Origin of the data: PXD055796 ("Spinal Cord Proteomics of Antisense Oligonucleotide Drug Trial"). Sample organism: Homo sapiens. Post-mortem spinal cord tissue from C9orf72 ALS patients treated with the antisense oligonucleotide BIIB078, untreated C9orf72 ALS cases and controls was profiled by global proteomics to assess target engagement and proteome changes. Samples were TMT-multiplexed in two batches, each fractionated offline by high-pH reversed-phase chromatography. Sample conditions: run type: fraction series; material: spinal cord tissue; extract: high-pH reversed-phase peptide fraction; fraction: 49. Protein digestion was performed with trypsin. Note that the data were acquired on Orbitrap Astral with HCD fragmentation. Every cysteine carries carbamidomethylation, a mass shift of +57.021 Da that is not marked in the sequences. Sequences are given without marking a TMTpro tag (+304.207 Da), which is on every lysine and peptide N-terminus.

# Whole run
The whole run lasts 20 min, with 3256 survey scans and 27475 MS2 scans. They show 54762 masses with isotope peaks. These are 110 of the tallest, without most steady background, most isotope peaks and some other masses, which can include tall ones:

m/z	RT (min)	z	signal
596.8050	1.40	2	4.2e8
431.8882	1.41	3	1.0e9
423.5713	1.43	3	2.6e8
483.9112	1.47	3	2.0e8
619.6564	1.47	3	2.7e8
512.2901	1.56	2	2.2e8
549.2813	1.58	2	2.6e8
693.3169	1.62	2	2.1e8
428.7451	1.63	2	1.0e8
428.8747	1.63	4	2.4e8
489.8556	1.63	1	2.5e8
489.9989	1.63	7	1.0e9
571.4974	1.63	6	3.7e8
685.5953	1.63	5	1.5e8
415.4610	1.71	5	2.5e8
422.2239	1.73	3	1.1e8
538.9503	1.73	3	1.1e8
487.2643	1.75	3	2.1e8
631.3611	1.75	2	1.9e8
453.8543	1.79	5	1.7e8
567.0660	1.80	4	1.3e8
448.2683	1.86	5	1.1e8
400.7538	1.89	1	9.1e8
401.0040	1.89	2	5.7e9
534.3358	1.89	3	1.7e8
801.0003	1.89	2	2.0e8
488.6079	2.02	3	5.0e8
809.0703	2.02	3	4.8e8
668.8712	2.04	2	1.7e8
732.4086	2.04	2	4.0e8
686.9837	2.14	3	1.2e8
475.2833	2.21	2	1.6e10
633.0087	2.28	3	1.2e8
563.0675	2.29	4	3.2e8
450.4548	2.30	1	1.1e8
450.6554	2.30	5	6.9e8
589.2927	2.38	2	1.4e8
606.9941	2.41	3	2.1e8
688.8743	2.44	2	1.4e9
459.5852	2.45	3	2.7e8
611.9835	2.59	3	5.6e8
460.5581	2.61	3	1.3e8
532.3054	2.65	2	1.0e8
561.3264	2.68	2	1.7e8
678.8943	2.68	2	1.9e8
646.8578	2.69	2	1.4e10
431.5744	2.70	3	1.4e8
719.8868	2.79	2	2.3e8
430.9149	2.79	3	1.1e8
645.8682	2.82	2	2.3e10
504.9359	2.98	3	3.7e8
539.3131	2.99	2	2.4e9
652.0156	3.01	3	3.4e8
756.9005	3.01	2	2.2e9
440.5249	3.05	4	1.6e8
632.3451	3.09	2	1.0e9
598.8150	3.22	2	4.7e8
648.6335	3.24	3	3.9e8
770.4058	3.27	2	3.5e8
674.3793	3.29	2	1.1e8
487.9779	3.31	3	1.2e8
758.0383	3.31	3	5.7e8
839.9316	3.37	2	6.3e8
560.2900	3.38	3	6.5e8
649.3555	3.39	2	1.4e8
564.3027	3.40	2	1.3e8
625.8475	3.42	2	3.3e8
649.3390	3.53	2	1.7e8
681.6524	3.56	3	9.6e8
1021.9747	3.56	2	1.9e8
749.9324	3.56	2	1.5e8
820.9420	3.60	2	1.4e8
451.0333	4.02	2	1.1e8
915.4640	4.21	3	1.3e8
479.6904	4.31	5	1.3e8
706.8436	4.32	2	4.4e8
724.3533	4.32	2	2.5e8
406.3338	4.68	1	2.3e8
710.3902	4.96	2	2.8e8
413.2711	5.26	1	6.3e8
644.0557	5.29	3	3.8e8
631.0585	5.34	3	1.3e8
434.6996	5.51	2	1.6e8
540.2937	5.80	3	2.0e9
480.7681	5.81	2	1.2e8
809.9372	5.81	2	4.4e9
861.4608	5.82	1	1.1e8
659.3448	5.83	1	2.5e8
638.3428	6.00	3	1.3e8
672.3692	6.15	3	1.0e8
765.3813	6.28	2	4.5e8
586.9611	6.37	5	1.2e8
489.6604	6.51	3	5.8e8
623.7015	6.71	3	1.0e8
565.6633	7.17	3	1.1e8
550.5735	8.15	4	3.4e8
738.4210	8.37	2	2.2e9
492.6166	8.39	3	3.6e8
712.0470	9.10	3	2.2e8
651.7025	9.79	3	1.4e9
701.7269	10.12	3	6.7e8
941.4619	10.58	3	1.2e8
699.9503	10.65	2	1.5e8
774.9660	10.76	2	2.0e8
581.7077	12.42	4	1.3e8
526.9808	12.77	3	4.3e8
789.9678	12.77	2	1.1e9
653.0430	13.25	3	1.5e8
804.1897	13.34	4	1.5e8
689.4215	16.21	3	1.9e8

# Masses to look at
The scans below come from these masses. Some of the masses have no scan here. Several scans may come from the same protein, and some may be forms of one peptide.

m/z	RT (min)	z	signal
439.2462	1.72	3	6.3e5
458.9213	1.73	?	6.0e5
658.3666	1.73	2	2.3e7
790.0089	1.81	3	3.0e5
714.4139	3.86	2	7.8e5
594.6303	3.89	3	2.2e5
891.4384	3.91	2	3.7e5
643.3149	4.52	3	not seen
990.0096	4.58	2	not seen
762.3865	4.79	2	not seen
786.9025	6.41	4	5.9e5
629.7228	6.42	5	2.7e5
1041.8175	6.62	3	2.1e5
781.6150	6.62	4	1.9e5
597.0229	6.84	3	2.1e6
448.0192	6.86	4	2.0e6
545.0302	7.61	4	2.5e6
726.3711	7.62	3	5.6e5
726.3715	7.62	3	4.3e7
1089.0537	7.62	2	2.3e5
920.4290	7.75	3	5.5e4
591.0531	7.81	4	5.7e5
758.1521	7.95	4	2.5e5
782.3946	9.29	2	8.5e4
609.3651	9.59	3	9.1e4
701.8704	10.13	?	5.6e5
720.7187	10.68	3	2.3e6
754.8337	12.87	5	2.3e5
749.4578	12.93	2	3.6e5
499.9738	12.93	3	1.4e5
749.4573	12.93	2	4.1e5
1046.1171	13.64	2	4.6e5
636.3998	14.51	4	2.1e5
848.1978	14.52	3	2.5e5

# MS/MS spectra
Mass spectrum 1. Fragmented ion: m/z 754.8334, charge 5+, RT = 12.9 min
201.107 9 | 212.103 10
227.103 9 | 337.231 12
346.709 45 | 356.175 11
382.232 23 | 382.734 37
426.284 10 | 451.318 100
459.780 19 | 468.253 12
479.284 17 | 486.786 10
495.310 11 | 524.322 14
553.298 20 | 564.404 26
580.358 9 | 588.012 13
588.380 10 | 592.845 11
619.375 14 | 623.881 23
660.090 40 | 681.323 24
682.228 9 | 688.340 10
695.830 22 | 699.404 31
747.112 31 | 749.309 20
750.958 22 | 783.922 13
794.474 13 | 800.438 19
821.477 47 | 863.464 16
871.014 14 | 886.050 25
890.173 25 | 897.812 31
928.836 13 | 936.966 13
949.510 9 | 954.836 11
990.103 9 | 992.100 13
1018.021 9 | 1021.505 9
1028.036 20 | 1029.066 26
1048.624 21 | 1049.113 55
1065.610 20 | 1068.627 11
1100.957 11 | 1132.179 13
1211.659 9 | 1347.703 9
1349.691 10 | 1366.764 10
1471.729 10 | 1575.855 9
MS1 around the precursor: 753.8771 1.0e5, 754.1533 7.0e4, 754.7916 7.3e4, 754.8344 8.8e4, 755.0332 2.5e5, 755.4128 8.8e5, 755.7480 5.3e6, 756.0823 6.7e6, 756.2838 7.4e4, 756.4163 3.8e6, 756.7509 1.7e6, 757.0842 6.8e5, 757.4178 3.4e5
Possible peptides:
#1 HLHAILGPMLLNRPLDGVTNSLPSPEQLK at M+1, probability 0.80
Source protein: 1-phosphatidylinositol 4,5-bisphosphate phosphodiesterase delta-1 (PLCD1, P51178), if the peptide is right
Peak annotations: 346.709: b3^2, 382.232: b4^2, 382.734: b4^2+i, 451.318: y1, 459.780: y5^2, 495.310: b6^2, 564.404: y2, 699.404: b16^3, 750.958: b11^2, 800.438: y12-17^2, 1048.624: b16^2, 1068.627: b17-17^2

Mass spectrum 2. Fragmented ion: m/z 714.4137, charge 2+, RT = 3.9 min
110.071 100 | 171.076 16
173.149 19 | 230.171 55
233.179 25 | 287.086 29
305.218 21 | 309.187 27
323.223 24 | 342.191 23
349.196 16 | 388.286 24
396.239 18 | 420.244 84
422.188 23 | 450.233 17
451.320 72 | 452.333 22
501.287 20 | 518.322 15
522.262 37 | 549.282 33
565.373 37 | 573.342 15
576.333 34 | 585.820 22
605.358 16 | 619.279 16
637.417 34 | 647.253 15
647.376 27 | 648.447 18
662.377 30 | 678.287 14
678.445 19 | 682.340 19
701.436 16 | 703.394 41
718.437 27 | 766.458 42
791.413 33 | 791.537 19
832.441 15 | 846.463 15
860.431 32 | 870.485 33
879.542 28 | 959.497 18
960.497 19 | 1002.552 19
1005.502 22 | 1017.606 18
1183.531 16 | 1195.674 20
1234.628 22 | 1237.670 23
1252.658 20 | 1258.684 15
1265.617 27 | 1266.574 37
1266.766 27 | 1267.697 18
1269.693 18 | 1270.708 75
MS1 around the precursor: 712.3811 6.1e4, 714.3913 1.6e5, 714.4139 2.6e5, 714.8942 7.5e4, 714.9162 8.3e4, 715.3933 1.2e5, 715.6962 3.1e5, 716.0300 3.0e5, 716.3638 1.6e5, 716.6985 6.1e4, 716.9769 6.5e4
Possible peptides:
#1 DEIESVK, probability 0.95
Source protein: Integrin beta-3 (ITGB3, P05106)
Peak annotations: 420.244: b1, 451.320: y1, 549.282: b2, 637.417: y3, 662.377: b3, 766.458: y4, 791.413: b4, 860.431: b5-18, 879.542: y5, 959.497: b6-18, 960.497: b6-18+i

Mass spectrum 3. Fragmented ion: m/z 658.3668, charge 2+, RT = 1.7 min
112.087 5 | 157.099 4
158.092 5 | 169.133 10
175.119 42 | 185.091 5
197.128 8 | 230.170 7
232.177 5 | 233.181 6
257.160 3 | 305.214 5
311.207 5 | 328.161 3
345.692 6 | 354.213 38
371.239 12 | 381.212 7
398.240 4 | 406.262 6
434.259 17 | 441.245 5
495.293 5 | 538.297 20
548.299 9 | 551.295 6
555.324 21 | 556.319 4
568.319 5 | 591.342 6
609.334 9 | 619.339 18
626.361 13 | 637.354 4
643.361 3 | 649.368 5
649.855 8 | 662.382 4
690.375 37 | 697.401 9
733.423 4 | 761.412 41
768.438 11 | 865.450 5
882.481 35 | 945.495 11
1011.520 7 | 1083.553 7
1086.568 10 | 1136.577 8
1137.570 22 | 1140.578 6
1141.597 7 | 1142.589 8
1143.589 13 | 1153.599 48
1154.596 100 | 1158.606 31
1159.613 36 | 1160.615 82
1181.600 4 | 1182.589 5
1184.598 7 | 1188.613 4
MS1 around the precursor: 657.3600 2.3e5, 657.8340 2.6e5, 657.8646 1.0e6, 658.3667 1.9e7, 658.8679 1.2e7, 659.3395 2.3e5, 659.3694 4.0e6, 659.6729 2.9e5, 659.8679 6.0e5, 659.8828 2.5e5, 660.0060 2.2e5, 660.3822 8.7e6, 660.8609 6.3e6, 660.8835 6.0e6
Possible peptides:
#1 ENAAAPSPVR, probability 0.99
Source protein: Paralemmin-1 (PALM, O75781)
Peak annotations: 112.087: Imm-R-17, 157.099: int. PS-28, 158.092: y1-17, 169.133: int. PV-28, 175.119: y1, 185.091: int. PS, 197.128: int. PV, 257.160: y2-17, 305.214: whole tag, 328.161: int. NAAA, 354.213: y3-17, 371.239: y3, 381.212: int. PSPV, 406.262: a1, 434.259: b1, 441.245: y4-17, 538.297: y5-17, 548.299: b2, 555.324: y5, 591.342: a3, 609.334: y6-17, 619.339: b3, 626.361: y6, 649.368: precursor-18^2, 649.855: precursor-17^2, 662.382: a4, 690.375: b4, 697.401: y7, 761.412: b5, 768.438: y8, 865.450: y9-17, 882.481: y9, 945.495: b7

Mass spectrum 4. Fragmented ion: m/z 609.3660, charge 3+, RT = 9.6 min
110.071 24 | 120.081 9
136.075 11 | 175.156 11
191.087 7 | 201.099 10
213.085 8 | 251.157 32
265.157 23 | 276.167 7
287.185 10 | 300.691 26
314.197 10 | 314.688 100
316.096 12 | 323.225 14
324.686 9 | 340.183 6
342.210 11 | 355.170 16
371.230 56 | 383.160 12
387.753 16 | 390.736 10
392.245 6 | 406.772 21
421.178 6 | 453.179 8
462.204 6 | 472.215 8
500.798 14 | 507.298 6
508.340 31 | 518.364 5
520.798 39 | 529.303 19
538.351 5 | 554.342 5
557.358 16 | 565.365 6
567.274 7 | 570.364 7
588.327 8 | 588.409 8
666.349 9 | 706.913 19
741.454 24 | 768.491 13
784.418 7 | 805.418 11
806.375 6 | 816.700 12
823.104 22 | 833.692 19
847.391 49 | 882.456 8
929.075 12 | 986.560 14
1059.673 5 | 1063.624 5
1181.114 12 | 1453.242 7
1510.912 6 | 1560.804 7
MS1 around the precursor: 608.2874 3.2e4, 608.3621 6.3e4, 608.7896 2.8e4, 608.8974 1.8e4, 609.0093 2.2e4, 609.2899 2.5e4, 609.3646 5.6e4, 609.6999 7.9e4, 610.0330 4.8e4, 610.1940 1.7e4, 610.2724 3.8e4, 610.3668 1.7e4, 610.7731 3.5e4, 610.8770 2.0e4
Possible peptides:
#1 SHVLVMSFIGK, probability 0.99
Source protein: Serine/threonine-protein kinase RIO1 (RIOK1, Q9BRS2)
Peak annotations: 110.071: Imm-H, 120.081: Imm-F, 265.157: b2^2, 314.688: b3^2, 371.230: b4^2, 392.245: b1, 508.340: y2, 520.798: b7-18^2, 529.303: b2, 741.454: b4, 768.491: y4, 986.560: y6

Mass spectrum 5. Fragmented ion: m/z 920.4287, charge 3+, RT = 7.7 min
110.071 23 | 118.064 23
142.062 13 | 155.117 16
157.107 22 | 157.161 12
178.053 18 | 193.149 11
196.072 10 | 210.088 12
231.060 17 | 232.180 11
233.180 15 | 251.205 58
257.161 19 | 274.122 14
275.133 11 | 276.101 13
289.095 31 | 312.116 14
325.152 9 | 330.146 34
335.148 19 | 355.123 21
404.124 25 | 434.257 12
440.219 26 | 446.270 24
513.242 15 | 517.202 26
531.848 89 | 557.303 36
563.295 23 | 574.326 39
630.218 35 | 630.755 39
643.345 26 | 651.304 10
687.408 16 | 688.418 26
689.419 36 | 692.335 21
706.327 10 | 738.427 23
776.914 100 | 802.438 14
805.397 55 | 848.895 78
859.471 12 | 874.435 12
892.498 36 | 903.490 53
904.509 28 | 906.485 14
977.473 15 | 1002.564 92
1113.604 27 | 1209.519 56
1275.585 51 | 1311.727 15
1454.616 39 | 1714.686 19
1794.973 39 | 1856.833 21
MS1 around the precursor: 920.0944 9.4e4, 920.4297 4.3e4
Possible peptides:
#1 DNGDVCQDCIQM(+15.99)VTDIQTAVR at M+1, probability 0.90
Source protein: Prosaposin (PSAP, P07602)
Peak annotations: 157.107: y1-18, 257.161: y2-17, 404.124: int. CQD, 446.270: y4, 517.202: int. QDCI, 557.303: y5-17, 574.326: y5, 687.408: y6, 688.418: y6+i, 706.327: b4, 802.438: y7, 805.397: b5, 903.490: y8, 1002.564: y9

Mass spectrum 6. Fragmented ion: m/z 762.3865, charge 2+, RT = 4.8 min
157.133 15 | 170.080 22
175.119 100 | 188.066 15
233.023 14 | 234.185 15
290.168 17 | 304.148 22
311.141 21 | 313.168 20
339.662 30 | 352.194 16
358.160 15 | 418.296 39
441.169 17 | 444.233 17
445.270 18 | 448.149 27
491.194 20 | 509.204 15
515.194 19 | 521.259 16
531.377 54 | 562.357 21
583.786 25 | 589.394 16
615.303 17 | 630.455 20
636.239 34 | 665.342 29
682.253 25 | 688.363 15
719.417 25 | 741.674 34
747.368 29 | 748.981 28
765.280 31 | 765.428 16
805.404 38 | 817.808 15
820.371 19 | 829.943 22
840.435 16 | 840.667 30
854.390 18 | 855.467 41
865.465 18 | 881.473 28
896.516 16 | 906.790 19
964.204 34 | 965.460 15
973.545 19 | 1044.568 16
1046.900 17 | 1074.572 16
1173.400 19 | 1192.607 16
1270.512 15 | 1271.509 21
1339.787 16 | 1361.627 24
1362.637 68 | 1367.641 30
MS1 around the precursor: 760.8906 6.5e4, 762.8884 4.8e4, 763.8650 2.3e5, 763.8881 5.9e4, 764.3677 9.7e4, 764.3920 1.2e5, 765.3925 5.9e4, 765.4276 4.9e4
Possible peptides:
#1 LLVEEGCEDR, probability 0.99
Source protein: N-acetyltaurine hydrolase (PTER, Q96BW5)
Peak annotations: 175.119: y1, 418.296: b1, 531.377: b2, 630.455: b3, 636.239: y5, 765.280: y6

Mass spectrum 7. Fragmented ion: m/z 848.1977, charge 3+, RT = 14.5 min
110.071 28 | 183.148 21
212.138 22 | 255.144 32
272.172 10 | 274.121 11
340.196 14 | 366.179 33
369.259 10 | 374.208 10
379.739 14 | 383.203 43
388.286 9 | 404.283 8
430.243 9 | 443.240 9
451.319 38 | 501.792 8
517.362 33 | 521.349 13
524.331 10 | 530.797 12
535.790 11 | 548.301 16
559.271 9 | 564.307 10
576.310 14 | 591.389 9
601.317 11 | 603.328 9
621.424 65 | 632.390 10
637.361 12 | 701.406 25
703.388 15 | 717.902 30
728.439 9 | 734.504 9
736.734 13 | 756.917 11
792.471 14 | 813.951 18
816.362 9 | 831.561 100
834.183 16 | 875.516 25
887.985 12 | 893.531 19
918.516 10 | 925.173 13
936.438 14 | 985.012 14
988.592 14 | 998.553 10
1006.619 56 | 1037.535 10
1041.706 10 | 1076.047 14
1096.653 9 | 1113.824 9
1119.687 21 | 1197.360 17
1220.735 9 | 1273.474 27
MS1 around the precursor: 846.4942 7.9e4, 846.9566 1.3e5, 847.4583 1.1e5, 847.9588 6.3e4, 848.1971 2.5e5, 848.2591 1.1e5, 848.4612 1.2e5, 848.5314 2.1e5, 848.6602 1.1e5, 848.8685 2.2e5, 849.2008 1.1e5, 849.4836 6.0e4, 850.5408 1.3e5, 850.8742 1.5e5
Possible peptides:
#1 VLSSTTLLPRQ(+0.98)PLPLGIK, probability 0.85
Source protein: Paralemmin-1 (PALM, O75781)
Peak annotations: 383.203: int. PRQ(+0.98), 404.283: b1, 451.319: y1, 517.362: b2, 521.349: y7^2, 591.389: int. PLPLGI, 621.424: y3, 734.504: y4, 792.471: b5, 831.561: y5, 875.516: b6-18, 893.531: b6, 988.592: b7-18, 1006.619: b7, 1041.706: y7, 1119.687: b8

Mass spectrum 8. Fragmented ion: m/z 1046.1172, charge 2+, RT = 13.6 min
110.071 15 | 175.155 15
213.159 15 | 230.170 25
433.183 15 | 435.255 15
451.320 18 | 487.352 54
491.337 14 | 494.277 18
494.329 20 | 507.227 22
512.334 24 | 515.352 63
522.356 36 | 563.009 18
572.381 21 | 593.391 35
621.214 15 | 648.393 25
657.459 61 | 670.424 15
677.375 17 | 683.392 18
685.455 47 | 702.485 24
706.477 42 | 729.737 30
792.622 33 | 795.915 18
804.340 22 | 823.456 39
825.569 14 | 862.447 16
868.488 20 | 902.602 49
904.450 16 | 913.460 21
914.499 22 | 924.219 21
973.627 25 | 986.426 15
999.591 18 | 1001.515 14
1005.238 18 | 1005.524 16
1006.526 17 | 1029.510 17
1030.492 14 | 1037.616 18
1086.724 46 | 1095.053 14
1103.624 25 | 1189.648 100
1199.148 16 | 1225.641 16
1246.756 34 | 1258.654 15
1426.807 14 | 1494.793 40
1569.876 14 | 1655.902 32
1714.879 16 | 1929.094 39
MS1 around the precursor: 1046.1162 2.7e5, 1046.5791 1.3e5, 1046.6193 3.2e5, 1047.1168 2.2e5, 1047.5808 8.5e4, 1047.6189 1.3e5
Possible peptides:
#1 PIGLCCIAPVLAAK, probability 0.99
Source protein: Glutamine amidotransferase-like class 1 domain-containing protein 3, mitochondrial (GATD3, P0DPI2)
Peak annotations: 451.320: y1, 487.352: a2, 515.352: b2, 522.356: y2, 572.381: b3, 593.391: y3, 657.459: a4, 685.455: b4, 706.477: y4, 902.602: y6, 973.627: y7, 1005.524: b6, 1006.526: b6+i, 1037.616: precursor-17^2, 1086.724: y8, 1189.648: b8, 1246.756: y9, 1569.876: b12

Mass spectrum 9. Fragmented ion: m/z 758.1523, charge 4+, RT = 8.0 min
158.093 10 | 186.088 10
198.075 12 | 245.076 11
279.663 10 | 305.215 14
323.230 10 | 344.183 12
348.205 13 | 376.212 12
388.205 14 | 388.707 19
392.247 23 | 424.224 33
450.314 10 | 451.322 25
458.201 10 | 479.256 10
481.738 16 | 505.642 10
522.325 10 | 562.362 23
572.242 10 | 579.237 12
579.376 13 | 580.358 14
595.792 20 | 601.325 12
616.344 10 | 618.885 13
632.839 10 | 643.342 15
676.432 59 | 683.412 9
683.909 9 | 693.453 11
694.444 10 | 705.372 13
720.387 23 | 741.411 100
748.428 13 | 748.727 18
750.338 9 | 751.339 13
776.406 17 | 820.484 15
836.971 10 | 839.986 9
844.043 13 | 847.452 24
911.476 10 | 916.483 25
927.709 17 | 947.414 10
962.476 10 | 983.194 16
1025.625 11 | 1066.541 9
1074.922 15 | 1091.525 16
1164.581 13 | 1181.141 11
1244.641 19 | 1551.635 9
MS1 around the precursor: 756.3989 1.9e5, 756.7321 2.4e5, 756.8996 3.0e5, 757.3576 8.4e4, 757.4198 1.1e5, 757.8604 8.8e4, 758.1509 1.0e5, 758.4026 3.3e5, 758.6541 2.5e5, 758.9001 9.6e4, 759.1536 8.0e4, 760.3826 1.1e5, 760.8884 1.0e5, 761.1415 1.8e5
Possible peptides:
#1 SPSEAADEVCALEEKEPQK, probability 0.99
Source protein: Ran-binding protein 3 (RANBP3, Q9H6Z4)
Peak annotations: 305.215: whole tag, 392.247: b1, 451.322: y1, 562.362: y2-17, 579.376: y2, 676.432: y3, 683.909: y6^2, 705.372: b4, 748.428: y7^2, 776.406: b5, 847.452: b6, 962.476: b7, 1091.525: b8

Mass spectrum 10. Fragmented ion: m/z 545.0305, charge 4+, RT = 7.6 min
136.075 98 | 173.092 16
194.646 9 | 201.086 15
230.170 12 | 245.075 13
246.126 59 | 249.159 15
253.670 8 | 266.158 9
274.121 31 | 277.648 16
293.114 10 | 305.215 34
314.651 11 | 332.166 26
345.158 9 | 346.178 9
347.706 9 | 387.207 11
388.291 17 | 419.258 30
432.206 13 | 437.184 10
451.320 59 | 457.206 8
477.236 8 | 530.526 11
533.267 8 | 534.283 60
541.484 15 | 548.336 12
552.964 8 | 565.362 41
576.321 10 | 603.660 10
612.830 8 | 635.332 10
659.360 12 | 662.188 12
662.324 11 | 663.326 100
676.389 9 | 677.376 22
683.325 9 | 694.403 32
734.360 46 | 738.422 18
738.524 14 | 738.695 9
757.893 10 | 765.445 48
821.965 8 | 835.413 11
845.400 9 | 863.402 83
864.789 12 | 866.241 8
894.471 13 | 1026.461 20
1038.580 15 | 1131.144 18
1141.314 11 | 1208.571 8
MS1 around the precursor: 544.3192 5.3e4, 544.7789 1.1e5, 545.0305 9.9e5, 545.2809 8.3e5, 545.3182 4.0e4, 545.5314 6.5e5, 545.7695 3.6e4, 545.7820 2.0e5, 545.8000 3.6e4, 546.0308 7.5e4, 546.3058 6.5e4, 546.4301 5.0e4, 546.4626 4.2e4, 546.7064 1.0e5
Possible peptides:
#1 NDEAEYICIAENK, probability 0.99
Source protein: Neural cell adhesion molecule 1 (NCAM1, P13591)
Peak annotations: 136.075: Imm-Y, 173.092: int. EA-28, 201.086: int. EA, 245.075: int. DE, 246.126: int. IC-28, 274.121: int. IC, 293.114: int. EY, 305.215: whole tag, 345.158: int. CIA, 347.706: y3^2, 387.207: int. ICI, 419.258: b1, 437.184: int. YIC, 451.320: y1, 477.236: int. AEYI, 534.283: b2, 548.336: y2-17, 565.362: y2, 576.321: y7^2, 635.332: a3, 663.326: b3, 676.389: y3-18, 677.376: y3-17, 694.403: y3, 734.360: b4, 757.893: y10^2, 765.445: y4, 835.413: a5, 845.400: b5-18, 863.402: b5, 1026.461: b6

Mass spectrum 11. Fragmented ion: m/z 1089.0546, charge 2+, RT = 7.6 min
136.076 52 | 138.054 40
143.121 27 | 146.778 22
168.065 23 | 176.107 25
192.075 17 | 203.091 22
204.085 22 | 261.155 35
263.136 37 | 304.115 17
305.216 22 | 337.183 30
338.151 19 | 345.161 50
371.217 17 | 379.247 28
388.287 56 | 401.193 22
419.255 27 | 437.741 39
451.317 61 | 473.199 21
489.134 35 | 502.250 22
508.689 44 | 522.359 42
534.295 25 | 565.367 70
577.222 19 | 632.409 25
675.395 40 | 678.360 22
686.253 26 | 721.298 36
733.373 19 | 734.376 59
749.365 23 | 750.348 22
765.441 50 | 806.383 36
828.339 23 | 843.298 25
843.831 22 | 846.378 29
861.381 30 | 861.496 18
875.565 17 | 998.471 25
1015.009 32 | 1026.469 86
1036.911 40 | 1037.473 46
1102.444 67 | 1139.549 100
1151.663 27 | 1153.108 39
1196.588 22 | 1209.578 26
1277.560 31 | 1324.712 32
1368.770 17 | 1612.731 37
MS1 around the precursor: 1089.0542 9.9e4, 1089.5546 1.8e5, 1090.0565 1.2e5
The same neutral mass as scan 10, at another charge and at about the same time. Recurring here: that scan's b1, b2, b4, b6, y1, y2 and y4.
Possible peptides:
#1 NDEAEYICIAENK, probability 0.99
Source protein: Neural cell adhesion molecule 1 (NCAM1, P13591)
Peak annotations: 136.076: Imm-Y, 305.216: whole tag, 345.161: int. CIA, 419.255: b1, 451.317: y1, 534.295: b2, 565.367: y2, 734.376: b4, 765.441: y4, 846.378: b5-17, 861.496: y5-17, 998.471: a6, 1026.469: b6, 1139.549: b7, 1151.663: y7, 1612.731: b11

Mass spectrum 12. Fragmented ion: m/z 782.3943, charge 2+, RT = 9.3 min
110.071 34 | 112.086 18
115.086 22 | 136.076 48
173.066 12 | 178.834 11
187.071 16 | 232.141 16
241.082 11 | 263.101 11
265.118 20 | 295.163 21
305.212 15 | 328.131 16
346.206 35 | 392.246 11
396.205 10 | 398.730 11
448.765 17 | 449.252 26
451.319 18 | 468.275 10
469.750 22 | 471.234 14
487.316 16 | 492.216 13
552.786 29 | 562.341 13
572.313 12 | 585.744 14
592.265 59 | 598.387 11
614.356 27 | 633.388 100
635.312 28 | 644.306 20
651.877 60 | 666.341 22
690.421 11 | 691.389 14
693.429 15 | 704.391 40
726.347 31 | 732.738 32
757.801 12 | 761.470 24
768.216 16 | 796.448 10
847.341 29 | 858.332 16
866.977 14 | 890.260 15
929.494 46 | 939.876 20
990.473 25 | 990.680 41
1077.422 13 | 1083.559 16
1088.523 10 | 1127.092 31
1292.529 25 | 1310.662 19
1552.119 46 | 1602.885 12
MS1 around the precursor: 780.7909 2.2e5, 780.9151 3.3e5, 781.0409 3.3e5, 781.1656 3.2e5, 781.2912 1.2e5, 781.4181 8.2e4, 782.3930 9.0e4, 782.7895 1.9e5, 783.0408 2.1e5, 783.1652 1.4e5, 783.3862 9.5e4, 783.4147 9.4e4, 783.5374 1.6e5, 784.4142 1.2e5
Possible peptides:
#1 SIQYTDAGEYI, probability 0.75
Source protein: Neural cell adhesion molecule 1 (NCAM1, P13591), if the peptide is right
Peak annotations: 136.076: Imm-Y, 295.163: y2, 305.212: whole tag, 392.246: b1, 487.316: b2-18, 633.388: b3, 796.448: b4, 1083.559: b7

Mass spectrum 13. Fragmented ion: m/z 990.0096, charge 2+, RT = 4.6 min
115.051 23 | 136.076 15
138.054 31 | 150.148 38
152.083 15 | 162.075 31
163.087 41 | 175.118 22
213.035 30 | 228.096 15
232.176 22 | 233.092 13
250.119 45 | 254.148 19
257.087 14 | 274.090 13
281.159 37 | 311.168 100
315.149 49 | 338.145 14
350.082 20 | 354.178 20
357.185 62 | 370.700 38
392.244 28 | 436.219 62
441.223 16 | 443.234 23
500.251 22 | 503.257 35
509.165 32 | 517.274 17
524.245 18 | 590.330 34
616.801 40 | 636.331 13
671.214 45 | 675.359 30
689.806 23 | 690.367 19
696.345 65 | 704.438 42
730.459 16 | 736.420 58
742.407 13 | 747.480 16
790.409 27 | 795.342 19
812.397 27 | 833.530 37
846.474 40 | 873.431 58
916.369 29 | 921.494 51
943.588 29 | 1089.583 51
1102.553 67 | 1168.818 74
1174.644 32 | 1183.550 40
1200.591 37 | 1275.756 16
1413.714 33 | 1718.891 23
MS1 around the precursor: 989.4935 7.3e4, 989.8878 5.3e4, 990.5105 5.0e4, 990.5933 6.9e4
Possible peptides: unassigned

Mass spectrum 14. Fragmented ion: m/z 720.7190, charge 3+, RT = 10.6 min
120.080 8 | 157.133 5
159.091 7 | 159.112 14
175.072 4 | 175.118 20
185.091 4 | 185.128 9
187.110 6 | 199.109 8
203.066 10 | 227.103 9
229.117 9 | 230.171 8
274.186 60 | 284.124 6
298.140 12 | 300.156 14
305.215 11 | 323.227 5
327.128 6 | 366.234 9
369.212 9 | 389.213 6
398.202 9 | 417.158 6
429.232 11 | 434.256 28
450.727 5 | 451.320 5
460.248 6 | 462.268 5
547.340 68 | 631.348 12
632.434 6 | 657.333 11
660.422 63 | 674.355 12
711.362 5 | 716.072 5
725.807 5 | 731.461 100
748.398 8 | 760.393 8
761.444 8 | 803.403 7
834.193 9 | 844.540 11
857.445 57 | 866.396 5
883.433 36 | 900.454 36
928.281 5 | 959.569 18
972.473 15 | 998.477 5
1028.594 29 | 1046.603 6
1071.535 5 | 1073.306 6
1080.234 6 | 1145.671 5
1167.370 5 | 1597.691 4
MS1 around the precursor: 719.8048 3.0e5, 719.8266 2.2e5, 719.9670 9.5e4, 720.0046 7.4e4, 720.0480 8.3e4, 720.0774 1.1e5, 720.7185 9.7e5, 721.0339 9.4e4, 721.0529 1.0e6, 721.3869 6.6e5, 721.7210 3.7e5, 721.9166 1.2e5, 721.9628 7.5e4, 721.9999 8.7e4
Possible peptides:
#1 ELLALDSVDPEGR(+0.98)ADVR, probability 0.90
Source protein: BAG family molecular chaperone regulator 3 (BAG3, O95817)
Peak annotations: 157.133: int. LA-28, 175.072: int. DS-28, 175.118: y1, 185.128: int. LA, 199.109: int. PE-28, 203.066: int. DS, 227.103: int. PE, 229.117: int. LD, 274.186: y2, 284.124: int. PEG, 300.156: int. ALD, 305.215: whole tag, 389.213: y3, 417.158: int. DSVD, 434.256: b1, 450.727: y8^2, 460.248: y4, 547.340: b2, 632.434: a3, 657.333: y6-17, 660.422: b3, 674.355: y6, 731.461: b4, 803.403: y7, 844.540: b5, 900.454: y8, 959.569: b6, 1028.594: b7-18, 1046.603: b7, 1145.671: b8

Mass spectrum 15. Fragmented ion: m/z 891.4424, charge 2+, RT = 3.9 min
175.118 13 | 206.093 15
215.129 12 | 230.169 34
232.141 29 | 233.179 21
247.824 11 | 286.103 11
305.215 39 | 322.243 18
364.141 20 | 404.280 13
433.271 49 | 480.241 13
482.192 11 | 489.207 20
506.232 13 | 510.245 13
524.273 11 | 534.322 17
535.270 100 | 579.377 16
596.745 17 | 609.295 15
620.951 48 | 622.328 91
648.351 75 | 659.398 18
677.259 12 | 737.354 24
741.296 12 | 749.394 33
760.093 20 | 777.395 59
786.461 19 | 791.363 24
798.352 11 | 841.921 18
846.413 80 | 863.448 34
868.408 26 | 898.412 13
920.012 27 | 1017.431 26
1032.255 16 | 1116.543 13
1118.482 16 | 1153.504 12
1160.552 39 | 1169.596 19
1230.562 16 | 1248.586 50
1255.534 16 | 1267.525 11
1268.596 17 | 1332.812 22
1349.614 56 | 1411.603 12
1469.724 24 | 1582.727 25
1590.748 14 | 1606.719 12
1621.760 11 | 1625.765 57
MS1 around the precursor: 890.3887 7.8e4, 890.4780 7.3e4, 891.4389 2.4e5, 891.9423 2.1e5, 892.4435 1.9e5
Possible peptides:
#1 QTPGPEMDVYQGR, probability 0.99
Source protein: 1-phosphatidylinositol 4,5-bisphosphate phosphodiesterase delta-1 (PLCD1, P51178)
Peak annotations: 175.118: y1, 232.141: y2, 305.215: whole tag, 433.271: b1, 506.232: y4-17, 534.322: b2, 622.328: y5, 737.354: y6, 868.408: y7, 1160.552: b8, 1230.562: y11-18, 1248.586: y11, 1349.614: y12, 1590.748: b12-17

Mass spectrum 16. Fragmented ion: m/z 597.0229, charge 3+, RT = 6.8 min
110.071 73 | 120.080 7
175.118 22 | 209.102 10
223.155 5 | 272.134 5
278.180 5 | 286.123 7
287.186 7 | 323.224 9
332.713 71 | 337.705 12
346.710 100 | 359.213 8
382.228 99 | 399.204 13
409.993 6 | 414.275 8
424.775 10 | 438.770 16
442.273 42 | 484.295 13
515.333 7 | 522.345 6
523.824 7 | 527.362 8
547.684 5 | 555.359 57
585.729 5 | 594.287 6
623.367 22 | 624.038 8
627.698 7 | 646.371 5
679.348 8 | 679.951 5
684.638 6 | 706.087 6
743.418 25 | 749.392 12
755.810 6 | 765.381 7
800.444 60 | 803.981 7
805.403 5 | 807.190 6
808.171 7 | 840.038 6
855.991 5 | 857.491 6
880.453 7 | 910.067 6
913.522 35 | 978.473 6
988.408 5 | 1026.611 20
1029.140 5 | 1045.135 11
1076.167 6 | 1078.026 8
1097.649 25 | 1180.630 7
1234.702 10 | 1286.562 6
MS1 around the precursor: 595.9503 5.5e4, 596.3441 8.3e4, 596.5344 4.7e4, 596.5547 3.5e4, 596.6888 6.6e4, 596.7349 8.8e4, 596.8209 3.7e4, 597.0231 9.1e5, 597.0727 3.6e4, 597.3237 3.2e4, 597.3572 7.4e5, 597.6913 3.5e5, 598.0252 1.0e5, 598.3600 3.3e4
Possible peptides:
#1 HLHAILGPMLLNR, probability 0.99
Source protein: 1-phosphatidylinositol 4,5-bisphosphate phosphodiesterase delta-1 (PLCD1, P51178)
Peak annotations: 110.071: Imm-H, 175.118: y1, 209.102: int. HA, 272.134: y2-17, 278.180: b2^2, 286.123: int. GPM, 337.705: b3-18^2, 346.710: b3^2, 382.228: b4^2, 399.204: int. LGPM, 414.275: a1, 438.770: b5^2, 442.273: b1, 515.333: y4, 523.824: b7^2, 527.362: a2, 555.359: b2, 646.371: y5, 743.418: y6, 800.444: y7, 913.522: y8, 1026.611: y9, 1097.649: y10, 1234.702: y11

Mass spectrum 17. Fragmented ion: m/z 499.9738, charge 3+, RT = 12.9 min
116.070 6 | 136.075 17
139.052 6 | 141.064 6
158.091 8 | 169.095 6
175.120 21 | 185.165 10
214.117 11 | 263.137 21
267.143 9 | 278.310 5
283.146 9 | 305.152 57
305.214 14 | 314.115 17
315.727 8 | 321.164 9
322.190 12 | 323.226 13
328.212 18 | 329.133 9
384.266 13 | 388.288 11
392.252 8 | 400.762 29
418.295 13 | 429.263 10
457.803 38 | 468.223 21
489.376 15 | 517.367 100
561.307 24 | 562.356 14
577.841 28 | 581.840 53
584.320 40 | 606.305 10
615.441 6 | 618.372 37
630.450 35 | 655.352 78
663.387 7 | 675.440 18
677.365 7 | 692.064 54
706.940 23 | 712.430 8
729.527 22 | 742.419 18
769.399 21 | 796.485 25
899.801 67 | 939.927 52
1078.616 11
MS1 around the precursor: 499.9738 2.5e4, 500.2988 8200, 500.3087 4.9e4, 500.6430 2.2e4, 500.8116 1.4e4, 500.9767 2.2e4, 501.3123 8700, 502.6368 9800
Possible peptides:
#1 LVLVNAVYFR, probability 0.99
Source protein: Serpin B6 (SERPINB6, P35237)
Peak annotations: 136.075: Imm-Y, 158.091: y1-17, 175.120: y1, 305.214: whole tag, 322.190: y2, 418.295: b1, 468.223: y3-17, 489.376: a2, 517.367: b2, 584.320: y4, 630.450: b3, 655.352: y5, 729.527: b4, 769.399: y6

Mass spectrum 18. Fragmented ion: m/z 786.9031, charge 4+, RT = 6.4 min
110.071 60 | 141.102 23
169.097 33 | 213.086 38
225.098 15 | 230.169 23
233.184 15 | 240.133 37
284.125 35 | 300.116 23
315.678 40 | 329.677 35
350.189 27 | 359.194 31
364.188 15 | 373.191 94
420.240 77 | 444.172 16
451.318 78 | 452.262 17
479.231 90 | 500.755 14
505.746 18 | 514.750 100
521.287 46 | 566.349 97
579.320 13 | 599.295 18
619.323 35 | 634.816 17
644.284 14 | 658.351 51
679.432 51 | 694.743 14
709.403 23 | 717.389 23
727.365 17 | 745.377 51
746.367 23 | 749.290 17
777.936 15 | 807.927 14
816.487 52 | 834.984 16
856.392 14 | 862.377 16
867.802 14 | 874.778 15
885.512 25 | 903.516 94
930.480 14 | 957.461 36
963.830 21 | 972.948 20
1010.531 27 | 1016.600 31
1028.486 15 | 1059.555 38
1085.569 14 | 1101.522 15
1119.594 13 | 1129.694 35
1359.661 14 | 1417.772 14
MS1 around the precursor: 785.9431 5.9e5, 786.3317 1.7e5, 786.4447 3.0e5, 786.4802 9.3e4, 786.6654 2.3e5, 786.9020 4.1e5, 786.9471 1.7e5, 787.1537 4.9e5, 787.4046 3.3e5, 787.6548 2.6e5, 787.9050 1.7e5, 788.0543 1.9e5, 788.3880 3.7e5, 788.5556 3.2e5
Possible peptides:
#1 DTHSPDAPAASGTSESEALISHLDK, probability 0.99
Source protein: Protein prune homolog 2 (PRUNE2, Q8WUY3)
Peak annotations: 110.071: Imm-H, 141.102: int. AP-28, 169.097: int. AP, 213.086: int. PD, 225.098: int. HS, 240.133: int. APA, 284.125: int. PDA, 300.116: int. SPD, 329.677: b3^2, 364.188: b4-18^2, 373.191: b4^2, 420.240: b1, 451.318: y1, 452.262: y5^2, 479.231: b6^2, 505.746: b7-18^2, 514.750: b7^2, 521.287: b2, 566.349: y2, 658.351: b3, 679.432: y3, 727.365: b4-18, 745.377: b4, 807.927: y12-18^2, 816.487: y4, 885.512: y5-18, 903.516: y5, 930.480: y15-18^2, 957.461: b6, 972.948: b17^2, 1010.531: y17^2, 1016.600: y6, 1028.486: b7, 1085.569: y19-18^2, 1129.694: y7

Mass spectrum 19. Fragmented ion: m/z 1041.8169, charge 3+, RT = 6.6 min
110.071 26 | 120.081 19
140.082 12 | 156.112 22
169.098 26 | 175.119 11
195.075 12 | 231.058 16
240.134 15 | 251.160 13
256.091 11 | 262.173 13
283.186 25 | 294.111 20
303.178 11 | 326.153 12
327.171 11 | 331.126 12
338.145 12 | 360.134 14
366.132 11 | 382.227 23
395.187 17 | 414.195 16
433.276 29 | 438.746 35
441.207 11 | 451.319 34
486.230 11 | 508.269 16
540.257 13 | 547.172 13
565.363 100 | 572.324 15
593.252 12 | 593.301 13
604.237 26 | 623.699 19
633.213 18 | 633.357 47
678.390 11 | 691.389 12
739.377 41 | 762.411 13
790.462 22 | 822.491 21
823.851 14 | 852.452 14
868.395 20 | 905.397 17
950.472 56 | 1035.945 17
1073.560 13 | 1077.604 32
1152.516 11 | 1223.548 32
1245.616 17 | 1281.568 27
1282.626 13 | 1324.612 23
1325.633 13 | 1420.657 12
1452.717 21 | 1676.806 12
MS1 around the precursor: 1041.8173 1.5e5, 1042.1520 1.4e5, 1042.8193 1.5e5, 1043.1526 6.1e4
Possible peptides:
#1 QCLEDSDAGASNEYDSSPAAWNK, probability 0.90
Source protein: ATP-dependent DNA helicase Q1 (RECQL, P46063)
Peak annotations: 240.134: int. PAA, 283.186: y2^2, 331.126: int. SNE, 366.132: int. YDS, 433.276: b1, 438.746: y5-17^2, 451.319: y1, 540.257: int. PAAWN, 565.363: y2, 593.301: b2, 678.390: a3, 822.491: y4, 950.472: b5, 1077.604: y7, 1152.516: b7, 1223.548: b8, 1420.657: b11-18

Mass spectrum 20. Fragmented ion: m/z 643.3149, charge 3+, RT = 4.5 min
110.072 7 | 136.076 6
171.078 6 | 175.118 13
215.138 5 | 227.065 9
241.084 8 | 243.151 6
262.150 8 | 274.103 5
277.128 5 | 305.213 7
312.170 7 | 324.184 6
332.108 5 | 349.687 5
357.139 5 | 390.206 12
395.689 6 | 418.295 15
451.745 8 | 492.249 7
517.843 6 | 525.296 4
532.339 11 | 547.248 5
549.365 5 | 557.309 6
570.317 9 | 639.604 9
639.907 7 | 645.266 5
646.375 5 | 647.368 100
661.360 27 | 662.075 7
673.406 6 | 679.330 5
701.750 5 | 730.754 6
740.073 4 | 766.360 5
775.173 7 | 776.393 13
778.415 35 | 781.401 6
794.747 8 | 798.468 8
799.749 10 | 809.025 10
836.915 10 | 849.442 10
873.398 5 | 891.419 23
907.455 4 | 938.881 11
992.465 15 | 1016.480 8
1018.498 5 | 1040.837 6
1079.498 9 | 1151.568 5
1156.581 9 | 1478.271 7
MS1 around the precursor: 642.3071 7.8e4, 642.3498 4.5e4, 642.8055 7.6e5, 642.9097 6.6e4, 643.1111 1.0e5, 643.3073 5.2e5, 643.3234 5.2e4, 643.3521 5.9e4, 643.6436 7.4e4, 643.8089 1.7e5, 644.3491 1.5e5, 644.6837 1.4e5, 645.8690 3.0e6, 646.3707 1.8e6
Possible peptides:
#1 LNDMASTDDGTLQSR, probability 0.99
Source protein: Ran-binding protein 3 (RANBP3, Q9H6Z4)
Peak annotations: 175.118: y1, 215.138: int. TL, 262.150: y2, 274.103: int. DGT, 305.213: whole tag, 332.108: int. TDD, 390.206: y3, 418.295: b1, 532.339: b2, 647.368: b3, 661.360: y6, 776.393: y7, 778.415: b4, 849.442: b5, 873.398: y8-18, 891.419: y8, 992.465: y9, 1079.498: y10

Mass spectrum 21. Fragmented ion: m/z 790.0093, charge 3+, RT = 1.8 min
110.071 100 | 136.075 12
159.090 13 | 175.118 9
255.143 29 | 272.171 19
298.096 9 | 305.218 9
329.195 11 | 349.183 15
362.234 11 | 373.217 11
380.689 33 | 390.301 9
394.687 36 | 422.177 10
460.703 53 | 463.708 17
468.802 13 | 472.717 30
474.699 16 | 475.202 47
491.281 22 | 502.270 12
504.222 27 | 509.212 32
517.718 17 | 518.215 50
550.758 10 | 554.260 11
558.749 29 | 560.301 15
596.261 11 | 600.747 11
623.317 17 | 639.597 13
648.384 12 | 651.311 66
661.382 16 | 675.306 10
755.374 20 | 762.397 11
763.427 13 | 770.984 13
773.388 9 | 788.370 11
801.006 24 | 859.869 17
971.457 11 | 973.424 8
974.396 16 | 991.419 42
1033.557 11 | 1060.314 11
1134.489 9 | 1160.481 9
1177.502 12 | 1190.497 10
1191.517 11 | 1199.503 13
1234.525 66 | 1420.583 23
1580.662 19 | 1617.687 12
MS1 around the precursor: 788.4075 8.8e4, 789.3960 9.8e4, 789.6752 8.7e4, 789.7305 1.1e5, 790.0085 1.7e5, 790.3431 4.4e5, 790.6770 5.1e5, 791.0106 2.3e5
Possible peptides:
#1 GECHCSVGWGGTNCETPR, probability 0.99
Source protein: Teneurin-4 (TENM4, Q6N022)
Peak annotations: 110.071: Imm-H, 159.090: Imm-W, 175.118: y1, 255.143: y2-17, 272.171: y2, 298.096: int. CH, 362.234: b1, 373.217: y3, 394.687: b4^2, 474.699: b5^2, 491.281: b2, 502.270: y4, 509.212: b6-18^2, 518.215: b6^2, 558.749: b7-18^2, 596.261: b8^2, 623.317: a3, 651.311: b3, 788.370: b4, 973.424: y9-18, 974.396: y9-17, 991.419: y9, 1134.489: b7, 1160.481: y10-17, 1177.502: y10, 1191.517: b8, 1234.525: y11, 1580.662: y14

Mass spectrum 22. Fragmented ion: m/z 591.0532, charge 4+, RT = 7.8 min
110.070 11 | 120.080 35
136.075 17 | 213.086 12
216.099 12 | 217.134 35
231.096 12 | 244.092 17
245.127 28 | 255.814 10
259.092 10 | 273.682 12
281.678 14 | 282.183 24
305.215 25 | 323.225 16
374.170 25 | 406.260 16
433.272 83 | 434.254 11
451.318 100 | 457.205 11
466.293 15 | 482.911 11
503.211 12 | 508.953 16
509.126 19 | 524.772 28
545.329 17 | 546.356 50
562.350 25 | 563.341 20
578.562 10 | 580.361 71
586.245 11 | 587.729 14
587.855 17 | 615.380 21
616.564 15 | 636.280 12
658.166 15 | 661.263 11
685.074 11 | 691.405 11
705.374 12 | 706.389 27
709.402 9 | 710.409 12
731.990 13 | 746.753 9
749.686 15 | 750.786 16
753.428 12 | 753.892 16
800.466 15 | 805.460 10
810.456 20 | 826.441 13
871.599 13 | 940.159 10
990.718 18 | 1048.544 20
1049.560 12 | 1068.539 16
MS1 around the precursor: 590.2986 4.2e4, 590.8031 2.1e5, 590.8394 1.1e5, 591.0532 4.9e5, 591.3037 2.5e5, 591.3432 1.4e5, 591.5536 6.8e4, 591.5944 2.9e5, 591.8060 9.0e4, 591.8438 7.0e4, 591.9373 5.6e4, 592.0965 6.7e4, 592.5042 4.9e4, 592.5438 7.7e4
Possible peptides:
#1 QLCVNEPFEETEEK at M+1, probability 0.99
Source protein: Myotubularin-related protein 10 (MTMR10, Q9NXD2)
Peak annotations: 120.080: Imm-F, 213.086: int. ET-18, 216.099: int. NE-28, 217.134: int. PF-28, 231.096: int. ET, 244.092: int. NE, 245.127: int. PF, 259.092: int. EE, 281.678: y2-18^2, 282.183: y2-18^2+i, 305.215: whole tag, 374.170: int. EPF, 433.272: b1, 451.318: y1, 503.211: int. EPFE, 546.356: b2, 562.350: y2-18, 563.341: y2-17, 580.361: y2, 691.405: y3-18, 706.389: b3, 709.402: y3, 710.409: y3+i, 805.460: b4, 810.456: y4, 1048.544: b6, 1068.539: y6

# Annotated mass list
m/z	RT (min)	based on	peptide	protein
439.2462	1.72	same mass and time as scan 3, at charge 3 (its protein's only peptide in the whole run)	ENAAAPSPVR	PALM (rests on one peptide)
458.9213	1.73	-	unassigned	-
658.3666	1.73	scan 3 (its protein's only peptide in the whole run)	ENAAAPSPVR	PALM (rests on one peptide)
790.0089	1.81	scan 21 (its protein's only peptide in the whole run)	GECHCSVGWGGTNCETPR	TENM4 (rests on one peptide)
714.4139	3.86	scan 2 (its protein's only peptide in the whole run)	DEIESVK	ITGB3 (rests on one peptide)
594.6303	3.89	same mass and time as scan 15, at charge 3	QTPGPEMDVYQGR	PLCD1
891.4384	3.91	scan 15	QTPGPEMDVYQGR	PLCD1
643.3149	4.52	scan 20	LNDMASTDDGTLQSR	RANBP3
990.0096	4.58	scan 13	unassigned	-
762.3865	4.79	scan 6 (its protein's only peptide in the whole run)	LLVEEGCEDR	PTER (rests on one peptide)
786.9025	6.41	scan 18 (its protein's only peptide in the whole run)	DTHSPDAPAASGTSESEALISHLDK	PRUNE2 (rests on one peptide)
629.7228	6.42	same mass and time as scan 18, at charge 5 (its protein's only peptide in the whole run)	DTHSPDAPAASGTSESEALISHLDK	PRUNE2 (rests on one peptide)
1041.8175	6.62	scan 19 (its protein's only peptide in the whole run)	QCLEDSDAGASNEYDSSPAAWNK	RECQL (rests on one peptide)
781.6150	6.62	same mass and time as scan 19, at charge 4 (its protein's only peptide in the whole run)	QCLEDSDAGASNEYDSSPAAWNK	RECQL (rests on one peptide)
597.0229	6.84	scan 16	HLHAILGPMLLNR	PLCD1
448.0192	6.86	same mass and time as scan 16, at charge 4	HLHAILGPMLLNR	PLCD1
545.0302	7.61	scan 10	NDEAEYICIAENK	NCAM1
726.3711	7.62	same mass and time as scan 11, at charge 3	NDEAEYICIAENK	NCAM1
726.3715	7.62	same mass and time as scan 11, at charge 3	NDEAEYICIAENK	NCAM1
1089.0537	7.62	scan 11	NDEAEYICIAENK	NCAM1
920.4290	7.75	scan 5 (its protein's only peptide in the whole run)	DNGDVCQDCIQM(+15.99)VTDIQTAVR at M+1	PSAP (rests on one peptide)
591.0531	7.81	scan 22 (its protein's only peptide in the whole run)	QLCVNEPFEETEEK at M+1	MTMR10 (rests on one peptide)
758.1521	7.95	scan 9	SPSEAADEVCALEEKEPQK	RANBP3
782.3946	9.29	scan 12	SIQYTDAGEYI (uncertain)	NCAM1, if the peptide is right
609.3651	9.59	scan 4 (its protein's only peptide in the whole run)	SHVLVMSFIGK	RIOK1 (rests on one peptide)
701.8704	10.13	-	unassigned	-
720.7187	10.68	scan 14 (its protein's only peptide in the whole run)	ELLALDSVDPEGR(+0.98)ADVR	BAG3 (rests on one peptide)
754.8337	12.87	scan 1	HLHAILGPMLLNRPLDGVTNSLPSPEQLK at M+1 (uncertain)	PLCD1, if the peptide is right
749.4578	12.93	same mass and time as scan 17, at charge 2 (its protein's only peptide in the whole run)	LVLVNAVYFR	SERPINB6 (rests on one peptide)
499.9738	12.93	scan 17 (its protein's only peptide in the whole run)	LVLVNAVYFR	SERPINB6 (rests on one peptide)
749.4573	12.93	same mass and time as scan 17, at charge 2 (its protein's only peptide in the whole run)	LVLVNAVYFR	SERPINB6 (rests on one peptide)
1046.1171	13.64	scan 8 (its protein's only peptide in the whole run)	PIGLCCIAPVLAAK	GATD3 (rests on one peptide)
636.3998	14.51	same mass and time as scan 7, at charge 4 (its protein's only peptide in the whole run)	VLSSTTLLPRQ(+0.98)PLPLGIK	PALM (rests on one peptide)
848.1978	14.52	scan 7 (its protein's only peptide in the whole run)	VLSSTTLLPRQ(+0.98)PLPLGIK	PALM (rests on one peptide)

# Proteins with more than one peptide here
- Scans 3 and 7: 2 peptides of Paralemmin-1 (PALM, O75781). These scans cover residues 110-119 and 187-204 of its 387 residues.
- Scans 9 and 20: 2 peptides of Ran-binding protein 3 (RANBP3, Q9H6Z4). These scans cover residues 219-237 and 428-442 of its 567 residues.
- Scans 15 and 16: 2 peptides of 1-phosphatidylinositol 4,5-bisphosphate phosphodiesterase delta-1 (PLCD1, P51178). These scans cover residues 404-416 and 580-592 of its 756 residues. Scan 1 may belong here too.